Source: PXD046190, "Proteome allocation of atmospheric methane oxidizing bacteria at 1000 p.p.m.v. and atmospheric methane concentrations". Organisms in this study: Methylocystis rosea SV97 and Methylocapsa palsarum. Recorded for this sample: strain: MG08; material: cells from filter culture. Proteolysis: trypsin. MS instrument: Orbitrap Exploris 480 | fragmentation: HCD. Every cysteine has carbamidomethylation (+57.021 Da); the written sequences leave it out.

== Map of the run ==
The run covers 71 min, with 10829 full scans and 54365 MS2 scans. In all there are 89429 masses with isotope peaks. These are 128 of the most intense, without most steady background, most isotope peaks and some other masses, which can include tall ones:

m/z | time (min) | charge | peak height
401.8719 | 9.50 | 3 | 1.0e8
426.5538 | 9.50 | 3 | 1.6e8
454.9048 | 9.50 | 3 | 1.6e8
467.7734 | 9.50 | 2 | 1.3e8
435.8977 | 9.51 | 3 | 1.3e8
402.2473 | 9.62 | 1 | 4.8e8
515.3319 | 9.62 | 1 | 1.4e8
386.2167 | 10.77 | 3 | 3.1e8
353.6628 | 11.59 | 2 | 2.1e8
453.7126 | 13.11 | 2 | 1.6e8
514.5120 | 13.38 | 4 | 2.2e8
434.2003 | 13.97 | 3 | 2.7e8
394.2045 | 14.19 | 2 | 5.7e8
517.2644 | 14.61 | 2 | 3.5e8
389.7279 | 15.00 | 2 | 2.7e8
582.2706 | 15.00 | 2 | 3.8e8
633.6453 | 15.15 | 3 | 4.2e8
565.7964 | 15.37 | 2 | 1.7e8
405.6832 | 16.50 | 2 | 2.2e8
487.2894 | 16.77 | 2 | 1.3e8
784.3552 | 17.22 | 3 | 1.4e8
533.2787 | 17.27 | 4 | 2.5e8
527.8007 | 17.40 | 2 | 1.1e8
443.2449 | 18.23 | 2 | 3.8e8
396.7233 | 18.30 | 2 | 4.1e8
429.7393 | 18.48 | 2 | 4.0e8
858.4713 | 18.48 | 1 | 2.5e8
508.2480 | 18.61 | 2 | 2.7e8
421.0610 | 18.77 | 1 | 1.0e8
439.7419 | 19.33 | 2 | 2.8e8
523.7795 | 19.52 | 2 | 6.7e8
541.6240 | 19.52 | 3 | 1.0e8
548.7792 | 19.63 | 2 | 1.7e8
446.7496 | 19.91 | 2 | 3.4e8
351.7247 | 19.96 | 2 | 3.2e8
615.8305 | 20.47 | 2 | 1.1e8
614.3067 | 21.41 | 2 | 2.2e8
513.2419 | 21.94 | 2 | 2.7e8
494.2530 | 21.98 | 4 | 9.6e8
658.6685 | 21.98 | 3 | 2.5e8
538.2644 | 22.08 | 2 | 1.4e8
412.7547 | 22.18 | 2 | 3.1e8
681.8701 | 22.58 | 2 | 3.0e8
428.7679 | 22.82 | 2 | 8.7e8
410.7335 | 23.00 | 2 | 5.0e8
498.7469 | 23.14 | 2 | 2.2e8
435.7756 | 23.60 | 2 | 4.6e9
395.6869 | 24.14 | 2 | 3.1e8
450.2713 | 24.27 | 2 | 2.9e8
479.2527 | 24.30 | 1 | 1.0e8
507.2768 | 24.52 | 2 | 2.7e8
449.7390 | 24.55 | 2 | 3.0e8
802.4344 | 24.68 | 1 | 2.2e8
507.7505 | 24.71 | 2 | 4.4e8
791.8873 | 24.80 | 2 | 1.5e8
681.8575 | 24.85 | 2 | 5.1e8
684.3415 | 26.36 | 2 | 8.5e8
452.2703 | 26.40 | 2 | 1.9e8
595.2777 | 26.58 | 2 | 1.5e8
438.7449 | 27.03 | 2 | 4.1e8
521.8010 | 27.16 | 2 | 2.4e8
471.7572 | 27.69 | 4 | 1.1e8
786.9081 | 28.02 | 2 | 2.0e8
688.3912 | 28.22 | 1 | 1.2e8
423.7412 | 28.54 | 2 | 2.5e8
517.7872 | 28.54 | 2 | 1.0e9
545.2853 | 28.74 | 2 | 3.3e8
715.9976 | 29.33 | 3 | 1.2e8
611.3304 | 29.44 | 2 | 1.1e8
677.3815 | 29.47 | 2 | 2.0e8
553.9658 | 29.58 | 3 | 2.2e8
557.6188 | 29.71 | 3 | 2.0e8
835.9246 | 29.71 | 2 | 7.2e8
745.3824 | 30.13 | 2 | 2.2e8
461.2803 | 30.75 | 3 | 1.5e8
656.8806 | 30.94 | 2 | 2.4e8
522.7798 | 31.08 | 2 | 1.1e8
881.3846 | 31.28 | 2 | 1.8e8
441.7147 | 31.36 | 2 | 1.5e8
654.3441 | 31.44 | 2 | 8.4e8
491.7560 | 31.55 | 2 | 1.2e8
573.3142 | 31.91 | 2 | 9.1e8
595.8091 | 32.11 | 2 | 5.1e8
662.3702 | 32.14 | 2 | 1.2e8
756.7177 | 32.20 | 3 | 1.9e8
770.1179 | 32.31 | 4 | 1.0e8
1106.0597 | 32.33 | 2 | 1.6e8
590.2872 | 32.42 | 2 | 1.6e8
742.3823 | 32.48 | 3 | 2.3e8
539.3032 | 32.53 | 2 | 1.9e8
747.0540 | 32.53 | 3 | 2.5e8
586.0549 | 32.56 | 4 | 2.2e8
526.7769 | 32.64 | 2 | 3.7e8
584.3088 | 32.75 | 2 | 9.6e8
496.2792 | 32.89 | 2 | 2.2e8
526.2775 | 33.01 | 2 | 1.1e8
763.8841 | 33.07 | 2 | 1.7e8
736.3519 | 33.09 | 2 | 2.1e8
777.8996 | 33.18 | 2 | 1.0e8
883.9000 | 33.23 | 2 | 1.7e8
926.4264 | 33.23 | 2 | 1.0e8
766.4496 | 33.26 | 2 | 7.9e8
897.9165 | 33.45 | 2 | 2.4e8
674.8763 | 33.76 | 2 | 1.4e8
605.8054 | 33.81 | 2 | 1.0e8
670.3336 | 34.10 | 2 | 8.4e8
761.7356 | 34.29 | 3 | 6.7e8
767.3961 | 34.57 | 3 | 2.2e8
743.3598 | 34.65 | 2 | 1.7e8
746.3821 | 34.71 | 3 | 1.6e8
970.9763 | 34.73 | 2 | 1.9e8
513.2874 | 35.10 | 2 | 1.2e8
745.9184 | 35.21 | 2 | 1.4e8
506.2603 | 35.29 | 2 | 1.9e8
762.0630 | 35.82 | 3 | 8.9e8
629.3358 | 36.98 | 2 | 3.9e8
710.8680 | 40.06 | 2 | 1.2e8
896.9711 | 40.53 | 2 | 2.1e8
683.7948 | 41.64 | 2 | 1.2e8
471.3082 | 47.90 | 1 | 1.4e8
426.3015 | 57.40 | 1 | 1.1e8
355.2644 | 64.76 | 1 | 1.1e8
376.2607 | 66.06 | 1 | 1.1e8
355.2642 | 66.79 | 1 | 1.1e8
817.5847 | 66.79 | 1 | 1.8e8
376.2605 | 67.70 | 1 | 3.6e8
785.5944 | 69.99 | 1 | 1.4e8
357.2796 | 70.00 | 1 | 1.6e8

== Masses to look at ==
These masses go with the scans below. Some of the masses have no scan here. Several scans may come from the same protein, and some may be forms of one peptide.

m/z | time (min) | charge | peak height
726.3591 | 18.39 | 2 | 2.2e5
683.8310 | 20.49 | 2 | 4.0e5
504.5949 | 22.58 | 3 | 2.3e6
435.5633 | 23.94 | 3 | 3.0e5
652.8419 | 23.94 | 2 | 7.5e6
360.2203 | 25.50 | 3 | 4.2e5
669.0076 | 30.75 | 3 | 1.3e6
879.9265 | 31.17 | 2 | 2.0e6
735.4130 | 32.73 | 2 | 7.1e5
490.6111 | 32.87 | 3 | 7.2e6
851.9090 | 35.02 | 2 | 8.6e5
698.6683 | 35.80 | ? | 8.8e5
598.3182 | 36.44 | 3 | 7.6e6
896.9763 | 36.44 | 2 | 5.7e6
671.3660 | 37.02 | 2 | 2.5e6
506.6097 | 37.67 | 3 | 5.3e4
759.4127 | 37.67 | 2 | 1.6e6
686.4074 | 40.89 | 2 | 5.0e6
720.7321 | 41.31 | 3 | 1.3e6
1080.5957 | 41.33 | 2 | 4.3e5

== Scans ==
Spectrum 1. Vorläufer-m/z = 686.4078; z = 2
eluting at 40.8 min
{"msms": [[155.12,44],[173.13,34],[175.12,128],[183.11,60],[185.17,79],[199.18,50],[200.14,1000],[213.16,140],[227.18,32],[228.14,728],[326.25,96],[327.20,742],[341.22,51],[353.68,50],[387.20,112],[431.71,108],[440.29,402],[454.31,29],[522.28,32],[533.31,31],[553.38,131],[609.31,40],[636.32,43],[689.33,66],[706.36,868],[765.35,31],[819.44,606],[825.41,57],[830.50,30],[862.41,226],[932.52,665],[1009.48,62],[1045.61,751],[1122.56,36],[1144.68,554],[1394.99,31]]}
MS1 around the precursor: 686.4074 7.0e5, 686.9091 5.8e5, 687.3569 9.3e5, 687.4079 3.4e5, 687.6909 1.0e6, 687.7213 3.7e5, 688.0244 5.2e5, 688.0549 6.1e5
Assigned peaks: y1 = 175.12, int IV-CO = 185.17, int LI-CO = 199.18, a2 = 200.14, int IV = 213.16, int LI = 227.18, b2 = 228.14, int IVL = 326.25, b3 = 327.20, y6++ = 353.68, b4 = 440.29, y4 = 522.28, b5 = 553.38, y5 = 609.31, y6-NH3 = 689.33, y6 = 706.36, y7 = 819.44, y8 = 932.52, y9 = 1045.61, y10 = 1144.68
Assignment: NIVLIIPSFAER (confidence 0.99)
From: cysteine synthase (SAMN05444581_10853, A0A1I3ZMD9)

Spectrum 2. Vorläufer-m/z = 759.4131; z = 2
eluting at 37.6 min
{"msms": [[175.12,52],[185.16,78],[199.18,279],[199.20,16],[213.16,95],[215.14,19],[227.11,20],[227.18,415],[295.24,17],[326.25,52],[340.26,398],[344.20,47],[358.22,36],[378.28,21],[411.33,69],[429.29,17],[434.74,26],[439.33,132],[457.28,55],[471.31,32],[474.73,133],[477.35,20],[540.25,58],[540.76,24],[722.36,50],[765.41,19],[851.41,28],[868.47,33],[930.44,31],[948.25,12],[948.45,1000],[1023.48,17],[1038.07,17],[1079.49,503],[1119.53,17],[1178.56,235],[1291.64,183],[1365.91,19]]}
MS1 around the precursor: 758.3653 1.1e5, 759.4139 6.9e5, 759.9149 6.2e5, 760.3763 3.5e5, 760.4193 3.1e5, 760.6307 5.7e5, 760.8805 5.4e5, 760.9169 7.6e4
Assigned peaks: y1 = 175.12, int LV-CO = 185.16, a2 = 199.18, int LV = 213.16, int PE = 227.11, b2 = 227.18, int ILV = 326.25, b3 = 340.26, int LVM = 344.20, a4 = 411.33, b4 = 439.33, int ILVM = 457.28, y8++ = 474.73, y9++ = 540.25, y6 = 722.36, y8-H2O = 930.44, y8 = 948.45, y9 = 1079.49, y10 = 1178.56, y11 = 1291.64
Assignment: LILVMPESMSIER (confidence 0.99)
From: cysteine synthase (SAMN05444581_10853, A0A1I3ZMD9)

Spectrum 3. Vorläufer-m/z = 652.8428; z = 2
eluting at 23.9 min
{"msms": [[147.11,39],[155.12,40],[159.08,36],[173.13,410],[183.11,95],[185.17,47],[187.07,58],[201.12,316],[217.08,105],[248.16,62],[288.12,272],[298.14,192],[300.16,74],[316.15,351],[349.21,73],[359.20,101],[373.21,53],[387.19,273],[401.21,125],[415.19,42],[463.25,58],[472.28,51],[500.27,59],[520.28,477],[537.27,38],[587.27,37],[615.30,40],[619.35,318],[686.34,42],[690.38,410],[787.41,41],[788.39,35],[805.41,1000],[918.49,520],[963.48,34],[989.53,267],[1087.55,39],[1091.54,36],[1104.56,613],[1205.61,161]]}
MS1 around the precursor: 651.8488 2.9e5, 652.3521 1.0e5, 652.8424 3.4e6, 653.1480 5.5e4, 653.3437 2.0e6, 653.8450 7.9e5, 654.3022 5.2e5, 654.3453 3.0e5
Assigned peaks: y1 = 147.11, int DA-CO = 159.08, a2 = 173.13, b2-H2O = 183.11, int DA = 187.07, b2 = 201.12, int TD = 217.08, y2 = 248.16, int TDA = 288.12, b3-H2O = 298.14, int DAL = 300.16, b3 = 316.15, y3 = 349.21, a4 = 359.20, b4 = 387.19, int TDAL = 401.21, int DALD = 415.19, y4 = 463.25, a5 = 472.28, b5 = 500.27, y5 = 520.28, b6 = 615.30, y6 = 619.35, b7 = 686.34, y7 = 690.38, y8 = 805.41, y9 = 918.49, y10 = 989.53, y11 = 1104.56, y12 = 1205.61
Assignment: VTDALDAVGNTTK (confidence 0.99)
From: K(+)-insensitive pyrophosphate-energized proton pump (hppA, A0A1I3Y6Y5)

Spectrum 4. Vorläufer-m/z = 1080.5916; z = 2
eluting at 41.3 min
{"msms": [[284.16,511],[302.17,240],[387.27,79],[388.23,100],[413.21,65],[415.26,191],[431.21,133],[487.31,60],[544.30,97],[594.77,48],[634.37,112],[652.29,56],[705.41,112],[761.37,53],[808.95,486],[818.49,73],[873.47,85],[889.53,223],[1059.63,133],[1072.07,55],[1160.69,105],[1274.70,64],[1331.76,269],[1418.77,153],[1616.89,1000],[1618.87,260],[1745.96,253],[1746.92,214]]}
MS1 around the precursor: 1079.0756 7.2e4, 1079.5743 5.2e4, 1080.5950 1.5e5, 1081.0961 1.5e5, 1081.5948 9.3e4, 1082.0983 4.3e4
Assigned peaks: b3-H2O = 284.16, b3 = 302.17, a4 = 387.27, y4 = 388.23, b4 = 415.26, y5 = 487.31, b5 = 544.30, y6 = 634.37, y7 = 705.41, y17++ = 808.95, y8 = 818.49, y18++ = 873.47, y9 = 889.53, y11 = 1059.63, precursor-NH3++ = 1072.07, y12 = 1160.69, y13 = 1274.70, y14 = 1331.76, y15 = 1418.77, y17 = 1616.89
Assignment: STLIEPTSGNTGIALAFVAAAR (confidence 0.99)
From: cysteine synthase (SAMN05444581_10853, A0A1I3ZMD9)

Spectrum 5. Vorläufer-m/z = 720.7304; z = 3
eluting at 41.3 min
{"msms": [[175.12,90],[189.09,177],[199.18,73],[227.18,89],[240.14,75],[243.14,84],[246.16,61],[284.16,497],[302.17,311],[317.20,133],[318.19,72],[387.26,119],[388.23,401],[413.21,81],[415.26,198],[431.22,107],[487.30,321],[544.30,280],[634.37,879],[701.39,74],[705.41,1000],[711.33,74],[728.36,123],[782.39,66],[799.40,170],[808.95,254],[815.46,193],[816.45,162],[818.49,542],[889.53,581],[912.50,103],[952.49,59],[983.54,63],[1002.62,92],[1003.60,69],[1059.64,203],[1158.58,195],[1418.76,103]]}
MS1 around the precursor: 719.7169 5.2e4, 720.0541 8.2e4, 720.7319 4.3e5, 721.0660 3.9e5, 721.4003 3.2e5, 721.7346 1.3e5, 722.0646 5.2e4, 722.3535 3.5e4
Same neutral mass as scan 4, at another charge and at about the same time. The peaks in common include scan 4's y4, y5, y6, y7, y8, y9, y11 and y17++.
Assigned peaks: y1 = 175.12, b2 = 189.09, int LI-CO = 199.18, int LI = 227.18, int IE = 243.14, y2 = 246.16, b3-H2O = 284.16, b3 = 302.17, y3 = 317.20, a4 = 387.26, y4 = 388.23, b4 = 415.26, y5 = 487.30, b5 = 544.30, y6 = 634.37, y15-NH3++ = 701.39, y7 = 705.41, y17++ = 808.95, y8 = 818.49, y9 = 889.53, y10 = 1002.62, y11 = 1059.64, b12 = 1158.58
Assignment: STLIEPTSGNTGIALAFVAAAR (confidence 0.99)
From: cysteine synthase (SAMN05444581_10853, A0A1I3ZMD9)

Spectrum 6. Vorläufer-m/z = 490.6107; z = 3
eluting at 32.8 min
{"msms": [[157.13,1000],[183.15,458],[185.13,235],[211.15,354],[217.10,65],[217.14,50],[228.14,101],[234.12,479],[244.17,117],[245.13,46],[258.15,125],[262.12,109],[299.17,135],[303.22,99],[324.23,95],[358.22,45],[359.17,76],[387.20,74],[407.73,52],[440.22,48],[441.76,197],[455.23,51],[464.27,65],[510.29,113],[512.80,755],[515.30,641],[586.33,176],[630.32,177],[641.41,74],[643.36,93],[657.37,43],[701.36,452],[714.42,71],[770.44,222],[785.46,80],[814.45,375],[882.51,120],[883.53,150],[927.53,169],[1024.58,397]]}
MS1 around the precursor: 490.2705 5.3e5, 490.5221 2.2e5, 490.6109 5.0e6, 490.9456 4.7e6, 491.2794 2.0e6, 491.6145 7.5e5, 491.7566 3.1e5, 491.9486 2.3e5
Assigned peaks: a2 = 157.13, int PL-CO = 183.15, b2 = 185.13, int PL = 211.15, int FP-CO = 217.14, int LN = 228.14, int NF-CO = 234.12, int FP = 245.13, y4++ = 258.15, int NF = 262.12, b3 = 299.17, y2 = 303.22, int PLI = 324.23, int FPL = 358.22, int NFP = 359.17, y7++ = 407.73, y8++ = 464.27, int PLIAD = 510.29, y9++ = 512.80, y4 = 515.30, y10++ = 586.33, y5 = 630.32, y11++ = 643.36, y6 = 701.36, y7 = 814.45, y8 = 927.53, y9 = 1024.58
Assignment: ALNFPLIADPDRK (confidence 0.99)
From: Alkyl hydroperoxide reductase subunit AhpC (Peroxiredoxin) (SAMN05444581_10852, A0A1I3ZMN5)

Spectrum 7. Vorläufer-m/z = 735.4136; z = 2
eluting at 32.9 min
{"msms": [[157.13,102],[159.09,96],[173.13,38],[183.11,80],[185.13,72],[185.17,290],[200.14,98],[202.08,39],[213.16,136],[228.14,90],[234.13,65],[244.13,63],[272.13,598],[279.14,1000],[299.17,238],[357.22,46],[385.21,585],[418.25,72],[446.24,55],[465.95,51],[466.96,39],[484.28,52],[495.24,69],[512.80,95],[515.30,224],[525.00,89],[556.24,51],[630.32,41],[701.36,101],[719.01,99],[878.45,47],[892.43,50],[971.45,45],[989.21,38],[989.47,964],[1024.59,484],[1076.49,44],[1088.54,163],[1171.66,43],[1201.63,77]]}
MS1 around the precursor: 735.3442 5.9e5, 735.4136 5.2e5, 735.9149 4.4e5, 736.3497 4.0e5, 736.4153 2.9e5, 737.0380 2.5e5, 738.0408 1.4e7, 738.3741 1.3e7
The same neutral mass as scan 6, in a different charge state and at about the same time. Recurring here: that scan's b2, b3, y4, y5, y6, y9 and y9++.
Assigned peaks: a2 = 157.13, b2 = 185.13, b3 = 299.17, y3 = 418.25, b4 = 446.24, y9++ = 512.80, y4 = 515.30, y5 = 630.32, y6 = 701.36, y9 = 1024.59, y10 = 1171.66
Assignment: ALNFPLIADPDRK (confidence 0.99)
From: Alkyl hydroperoxide reductase subunit AhpC (Peroxiredoxin) (SAMN05444581_10852, A0A1I3ZMN5)

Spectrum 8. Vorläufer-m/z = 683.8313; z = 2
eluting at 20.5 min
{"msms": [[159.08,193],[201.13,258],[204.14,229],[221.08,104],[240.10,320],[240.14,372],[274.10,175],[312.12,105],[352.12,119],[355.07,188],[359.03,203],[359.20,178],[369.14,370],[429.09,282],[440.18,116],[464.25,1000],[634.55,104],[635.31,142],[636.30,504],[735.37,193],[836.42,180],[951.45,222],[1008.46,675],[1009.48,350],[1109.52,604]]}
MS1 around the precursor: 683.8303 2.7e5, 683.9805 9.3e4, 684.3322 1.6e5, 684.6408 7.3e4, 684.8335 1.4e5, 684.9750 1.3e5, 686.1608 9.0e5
Assigned peaks: none
Assignment: unknown

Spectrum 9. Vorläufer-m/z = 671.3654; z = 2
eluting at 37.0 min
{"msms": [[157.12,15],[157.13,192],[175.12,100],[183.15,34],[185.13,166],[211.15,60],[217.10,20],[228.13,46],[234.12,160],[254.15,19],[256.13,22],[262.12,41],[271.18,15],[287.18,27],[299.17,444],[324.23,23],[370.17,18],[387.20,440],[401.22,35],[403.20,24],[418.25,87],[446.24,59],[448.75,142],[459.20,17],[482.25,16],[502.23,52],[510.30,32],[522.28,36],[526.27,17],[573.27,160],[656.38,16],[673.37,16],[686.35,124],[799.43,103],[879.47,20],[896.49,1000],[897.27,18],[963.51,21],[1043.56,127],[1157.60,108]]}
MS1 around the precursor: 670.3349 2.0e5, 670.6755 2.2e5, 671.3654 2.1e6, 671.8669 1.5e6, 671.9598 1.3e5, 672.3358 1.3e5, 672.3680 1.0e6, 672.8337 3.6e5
Compared with scan 6, the neutral mass is about 128.09 Da lighter. Recurring here: scan 6's b2 and b3. Moved by the same mass: that scan's y2 to 175.12 (y1 here), y4 to 387.20 (y3 here), y5 to 502.23 (y4 here), y6 to 573.27 (y5 here), y7 to 686.35 (y6 here).
Assigned peaks: a2 = 157.13, y1 = 175.12, int PL-CO = 183.15, b2 = 185.13, int PL = 211.15, int LN = 228.13, int NF-CO = 234.12, int NF = 262.12, a3 = 271.18, b3 = 299.17, int PLI = 324.23, y3-NH3 = 370.17, y3 = 387.20, a4 = 418.25, b4 = 446.24, y8++ = 448.75, y4 = 502.23, int PLIAD = 510.30, y9++ = 522.28, b5-NH3 = 526.27, y5 = 573.27, b6 = 656.38, y6 = 686.35, y7 = 799.43, y8-NH3 = 879.47, y8 = 896.49, y9 = 1043.56, y10 = 1157.60
Assignment: ALNFPLIADPDR (confidence 0.99)
From: Alkyl hydroperoxide reductase subunit AhpC (Peroxiredoxin) (SAMN05444581_10852, A0A1I3ZMN5)

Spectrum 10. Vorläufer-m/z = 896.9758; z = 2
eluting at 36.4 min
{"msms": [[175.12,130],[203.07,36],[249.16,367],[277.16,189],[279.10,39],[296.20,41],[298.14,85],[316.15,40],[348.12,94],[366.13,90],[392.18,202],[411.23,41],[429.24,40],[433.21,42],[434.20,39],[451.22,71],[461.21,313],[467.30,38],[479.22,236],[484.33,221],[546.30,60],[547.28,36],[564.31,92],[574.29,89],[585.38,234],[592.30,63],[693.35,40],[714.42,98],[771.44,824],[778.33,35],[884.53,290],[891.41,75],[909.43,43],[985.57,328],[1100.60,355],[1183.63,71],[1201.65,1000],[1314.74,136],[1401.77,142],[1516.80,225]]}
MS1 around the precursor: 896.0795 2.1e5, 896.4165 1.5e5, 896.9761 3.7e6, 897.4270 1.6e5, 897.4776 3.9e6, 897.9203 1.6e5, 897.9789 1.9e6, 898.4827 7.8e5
Assigned peaks: y1 = 175.12, int DS = 203.07, a2 = 249.16, b2 = 277.16, int YD = 279.10, int DSI-H2O = 298.14, int DSI = 316.15, int YDS-H2O = 348.12, int YDS = 366.13, b3 = 392.18, a4 = 451.22, b4-H2O = 461.21, y4-NH3 = 467.30, b4 = 479.22, y4 = 484.33, a5 = 564.31, b5-H2O = 574.29, y5 = 585.38, b5 = 592.30, b6 = 693.35, y10 = 1100.60, y11-H2O = 1183.63, y11 = 1201.65, y12 = 1314.74, y13 = 1401.77, y14 = 1516.80
Assignment: IYDSITETIGN(+0.98)TPLVR (confidence 0.95)
From: cysteine synthase (SAMN05444581_10853, A0A1I3ZMD9)

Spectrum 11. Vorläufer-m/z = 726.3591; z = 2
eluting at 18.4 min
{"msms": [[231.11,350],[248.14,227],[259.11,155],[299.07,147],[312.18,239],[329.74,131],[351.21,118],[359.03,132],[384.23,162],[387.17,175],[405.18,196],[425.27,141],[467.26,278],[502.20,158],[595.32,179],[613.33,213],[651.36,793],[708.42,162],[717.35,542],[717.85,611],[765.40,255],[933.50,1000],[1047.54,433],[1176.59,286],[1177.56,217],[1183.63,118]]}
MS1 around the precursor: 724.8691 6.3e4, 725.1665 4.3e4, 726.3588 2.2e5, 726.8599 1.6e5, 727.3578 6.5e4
Assigned peaks: a2 = 248.14, b2-NH3 = 259.11, y2 = 312.18, b3-H2O = 387.17, b3 = 405.18, y3 = 425.27, y8++ = 467.26, b4-NH3 = 502.20, y5 = 651.36, precursor-H2O++ = 717.35, precursor-NH3++ = 717.85, y6 = 765.40, y8 = 933.50, y9 = 1047.54, y10 = 1176.59
Assignment: QFENPANPEIHR (confidence 0.98)
From: cysteine synthase (SAMN05444581_10853, A0A1I3ZMD9)

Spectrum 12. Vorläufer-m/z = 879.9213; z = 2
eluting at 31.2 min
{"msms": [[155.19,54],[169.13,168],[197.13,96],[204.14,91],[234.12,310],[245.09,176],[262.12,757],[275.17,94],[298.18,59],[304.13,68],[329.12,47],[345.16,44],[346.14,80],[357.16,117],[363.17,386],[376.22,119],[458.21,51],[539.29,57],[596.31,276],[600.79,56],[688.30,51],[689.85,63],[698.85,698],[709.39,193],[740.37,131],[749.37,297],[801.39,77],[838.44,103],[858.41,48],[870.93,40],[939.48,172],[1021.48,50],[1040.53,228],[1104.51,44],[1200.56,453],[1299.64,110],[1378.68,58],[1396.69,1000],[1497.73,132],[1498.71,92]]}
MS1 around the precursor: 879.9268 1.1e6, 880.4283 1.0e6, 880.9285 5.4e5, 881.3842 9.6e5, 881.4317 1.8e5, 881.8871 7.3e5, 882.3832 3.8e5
Assigned peaks: none
Assignment: none found

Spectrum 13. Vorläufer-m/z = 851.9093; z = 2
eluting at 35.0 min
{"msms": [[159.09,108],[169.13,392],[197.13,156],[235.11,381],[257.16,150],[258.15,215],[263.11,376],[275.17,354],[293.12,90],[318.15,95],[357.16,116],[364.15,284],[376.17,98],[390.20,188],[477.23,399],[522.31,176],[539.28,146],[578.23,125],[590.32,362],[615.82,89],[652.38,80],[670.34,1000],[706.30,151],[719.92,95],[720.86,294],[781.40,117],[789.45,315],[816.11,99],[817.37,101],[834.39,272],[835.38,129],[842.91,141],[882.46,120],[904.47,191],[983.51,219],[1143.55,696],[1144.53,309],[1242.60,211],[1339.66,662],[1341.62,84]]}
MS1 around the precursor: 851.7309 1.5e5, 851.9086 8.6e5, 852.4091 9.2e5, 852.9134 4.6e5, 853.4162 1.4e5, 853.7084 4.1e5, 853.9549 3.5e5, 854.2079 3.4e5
Assigned peaks: int PV-CO = 169.13, int PV = 197.13, a2 = 235.11, b2 = 263.11, int PVC = 357.16, b3 = 364.15, y5 = 539.28, y6 = 652.38, y12++ = 670.34, y13++ = 720.86, y7 = 781.40, precursor-H2O++ = 842.91, y8 = 882.46, y9 = 983.51, y10 = 1143.55, y11 = 1242.60, y12 = 1339.66
Assignment: N(+0.98)FTPVCTTELGYTAK (confidence 0.90)
From: Alkyl hydroperoxide reductase subunit AhpC (Peroxiredoxin) (SAMN05444581_10852, A0A1I3ZMN5)

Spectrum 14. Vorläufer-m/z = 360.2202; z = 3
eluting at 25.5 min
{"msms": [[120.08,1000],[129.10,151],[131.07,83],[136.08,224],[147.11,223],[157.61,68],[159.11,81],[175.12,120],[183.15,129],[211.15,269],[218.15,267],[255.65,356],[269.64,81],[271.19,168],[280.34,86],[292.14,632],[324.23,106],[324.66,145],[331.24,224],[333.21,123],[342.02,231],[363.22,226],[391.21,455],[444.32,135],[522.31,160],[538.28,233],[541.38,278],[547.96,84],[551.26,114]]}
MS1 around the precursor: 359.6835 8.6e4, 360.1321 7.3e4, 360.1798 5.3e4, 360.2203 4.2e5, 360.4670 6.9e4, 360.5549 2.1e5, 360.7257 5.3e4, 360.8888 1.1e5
Assigned peaks: Imm-F = 120.08, y1-H2O = 129.10, y1 = 147.11, int PL-CO = 183.15, int PL = 211.15, y2 = 218.15, b5++ = 269.64, y5++ = 271.19, b3 = 292.14, int PLI = 324.23, y3 = 331.24, a4 = 363.22, b4 = 391.21, y4 = 444.32, b5 = 538.28, y5 = 541.38
Assignment: PGHVFPLIAK (confidence 0.99)
From: 3,4-dihydroxy-2-butanone 4-phosphate synthase (ribB, A0A1I3X3H8)

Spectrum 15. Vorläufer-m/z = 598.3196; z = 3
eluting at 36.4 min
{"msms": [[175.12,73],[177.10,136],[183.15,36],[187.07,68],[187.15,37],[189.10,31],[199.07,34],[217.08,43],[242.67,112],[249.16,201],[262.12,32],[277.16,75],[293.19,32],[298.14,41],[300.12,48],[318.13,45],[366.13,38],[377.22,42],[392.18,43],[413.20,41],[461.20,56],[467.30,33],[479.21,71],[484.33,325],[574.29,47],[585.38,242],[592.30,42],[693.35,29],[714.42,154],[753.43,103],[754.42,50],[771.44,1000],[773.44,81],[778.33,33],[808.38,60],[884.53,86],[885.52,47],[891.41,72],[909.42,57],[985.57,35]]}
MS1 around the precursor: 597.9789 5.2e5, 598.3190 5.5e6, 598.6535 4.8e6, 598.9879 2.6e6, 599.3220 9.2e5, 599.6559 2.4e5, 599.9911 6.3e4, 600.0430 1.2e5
Same neutral mass as scan 10, in a different charge state and at about the same time. Recurring here: scan 10's b2, b3, b4, b5, b6, y1, y4 and y5.
Assigned peaks: y1 = 175.12, y4++ = 242.67, a2 = 249.16, b2 = 277.16, y5++ = 293.19, int YDS = 366.13, b3 = 392.18, b4-H2O = 461.20, y4-NH3 = 467.30, b4 = 479.21, y4 = 484.33, b5-H2O = 574.29, y5 = 585.38, b5 = 592.30, b6 = 693.35
Assignment: IYDSITETIGN(+0.98)TPLVR (confidence 0.90)
From: cysteine synthase (SAMN05444581_10853, A0A1I3ZMD9)

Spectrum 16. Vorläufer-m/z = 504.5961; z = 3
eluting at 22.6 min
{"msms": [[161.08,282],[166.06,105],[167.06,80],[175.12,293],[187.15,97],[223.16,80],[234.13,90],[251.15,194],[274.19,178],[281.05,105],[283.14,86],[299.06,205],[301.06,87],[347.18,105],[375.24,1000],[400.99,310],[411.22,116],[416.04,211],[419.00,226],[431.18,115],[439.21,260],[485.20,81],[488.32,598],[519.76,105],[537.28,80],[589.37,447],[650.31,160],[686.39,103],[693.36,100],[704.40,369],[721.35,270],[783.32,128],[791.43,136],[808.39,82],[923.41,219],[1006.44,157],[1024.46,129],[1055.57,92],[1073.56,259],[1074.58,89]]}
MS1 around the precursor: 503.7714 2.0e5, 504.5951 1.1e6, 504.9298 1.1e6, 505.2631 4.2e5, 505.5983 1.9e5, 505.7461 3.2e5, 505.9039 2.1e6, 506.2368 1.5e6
Assigned peaks: a2 = 161.08, y1 = 175.12, int IH-CO = 223.16, int IH = 251.15, y2 = 274.19, int PNA = 283.14, y3 = 375.24, a4 = 411.22, b4 = 439.21, int PNASD = 485.20, y4 = 488.32, y10++ = 537.28, y5 = 589.37, b6 = 650.31, y6-H2O = 686.39, y6 = 704.40, b7 = 721.35, y7 = 791.43, b8 = 808.39, b9 = 923.41, b10-H2O = 1006.44, b10 = 1024.46, y10-H2O = 1055.57, y10 = 1073.56
Assignment: GMIHPNASDTLTVR (confidence 0.99)
From: Alkyl hydroperoxide reductase subunit AhpC (Peroxiredoxin) (SAMN05444581_10852, A0A1I3ZMN5)

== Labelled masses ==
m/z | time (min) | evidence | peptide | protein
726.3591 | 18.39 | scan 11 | QFENPANPEIHR | cysteine synthase (A0A1I3ZMD9)
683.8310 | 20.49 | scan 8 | no label | -
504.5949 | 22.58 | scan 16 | GMIHPNASDTLTVR | Alkyl hydroperoxide reductase subunit AhpC (Peroxiredoxin) (A0A1I3ZMN5)
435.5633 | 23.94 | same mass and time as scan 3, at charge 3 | VTDALDAVGNTTK | hppA
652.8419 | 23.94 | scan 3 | VTDALDAVGNTTK | hppA
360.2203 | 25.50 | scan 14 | PGHVFPLIAK | ribB
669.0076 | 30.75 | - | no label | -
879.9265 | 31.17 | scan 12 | no label | -
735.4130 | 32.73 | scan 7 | ALNFPLIADPDRK | Alkyl hydroperoxide reductase subunit AhpC (Peroxiredoxin) (A0A1I3ZMN5)
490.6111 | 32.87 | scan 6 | ALNFPLIADPDRK | Alkyl hydroperoxide reductase subunit AhpC (Peroxiredoxin) (A0A1I3ZMN5)
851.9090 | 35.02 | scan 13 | N(+0.98)FTPVCTTELGYTAK | Alkyl hydroperoxide reductase subunit AhpC (Peroxiredoxin) (A0A1I3ZMN5)
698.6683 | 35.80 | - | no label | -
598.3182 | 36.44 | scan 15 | IYDSITETIGN(+0.98)TPLVR | cysteine synthase (A0A1I3ZMD9)
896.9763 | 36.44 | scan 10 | IYDSITETIGN(+0.98)TPLVR | cysteine synthase (A0A1I3ZMD9)
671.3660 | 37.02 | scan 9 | ALNFPLIADPDR | Alkyl hydroperoxide reductase subunit AhpC (Peroxiredoxin) (A0A1I3ZMN5)
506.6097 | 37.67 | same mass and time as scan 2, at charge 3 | LILVMPESMSIER | cysteine synthase (A0A1I3ZMD9)
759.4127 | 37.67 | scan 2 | LILVMPESMSIER | cysteine synthase (A0A1I3ZMD9)
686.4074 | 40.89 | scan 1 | NIVLIIPSFAER | cysteine synthase (A0A1I3ZMD9)
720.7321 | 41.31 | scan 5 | STLIEPTSGNTGIALAFVAAAR | cysteine synthase (A0A1I3ZMD9)
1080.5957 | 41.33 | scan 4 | STLIEPTSGNTGIALAFVAAAR | cysteine synthase (A0A1I3ZMD9)

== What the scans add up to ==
- Scans 1, 2, 4, 5, 10, 11 and 15: 5 peptides of cysteine synthase (SAMN05444581_10853, A0A1I3ZMD9). These scans cover residues 23-38, 88-109, 113-125, 167-178 and 310-321 of its 332 residues.
- Scans 6, 7, 9, 13 and 16: 4 peptides of Alkyl hydroperoxide reductase subunit AhpC (Peroxiredoxin) (SAMN05444581_10852, A0A1I3ZMN5). These scans cover residues 40-54, 91-103 and 109-122 of its 211 residues.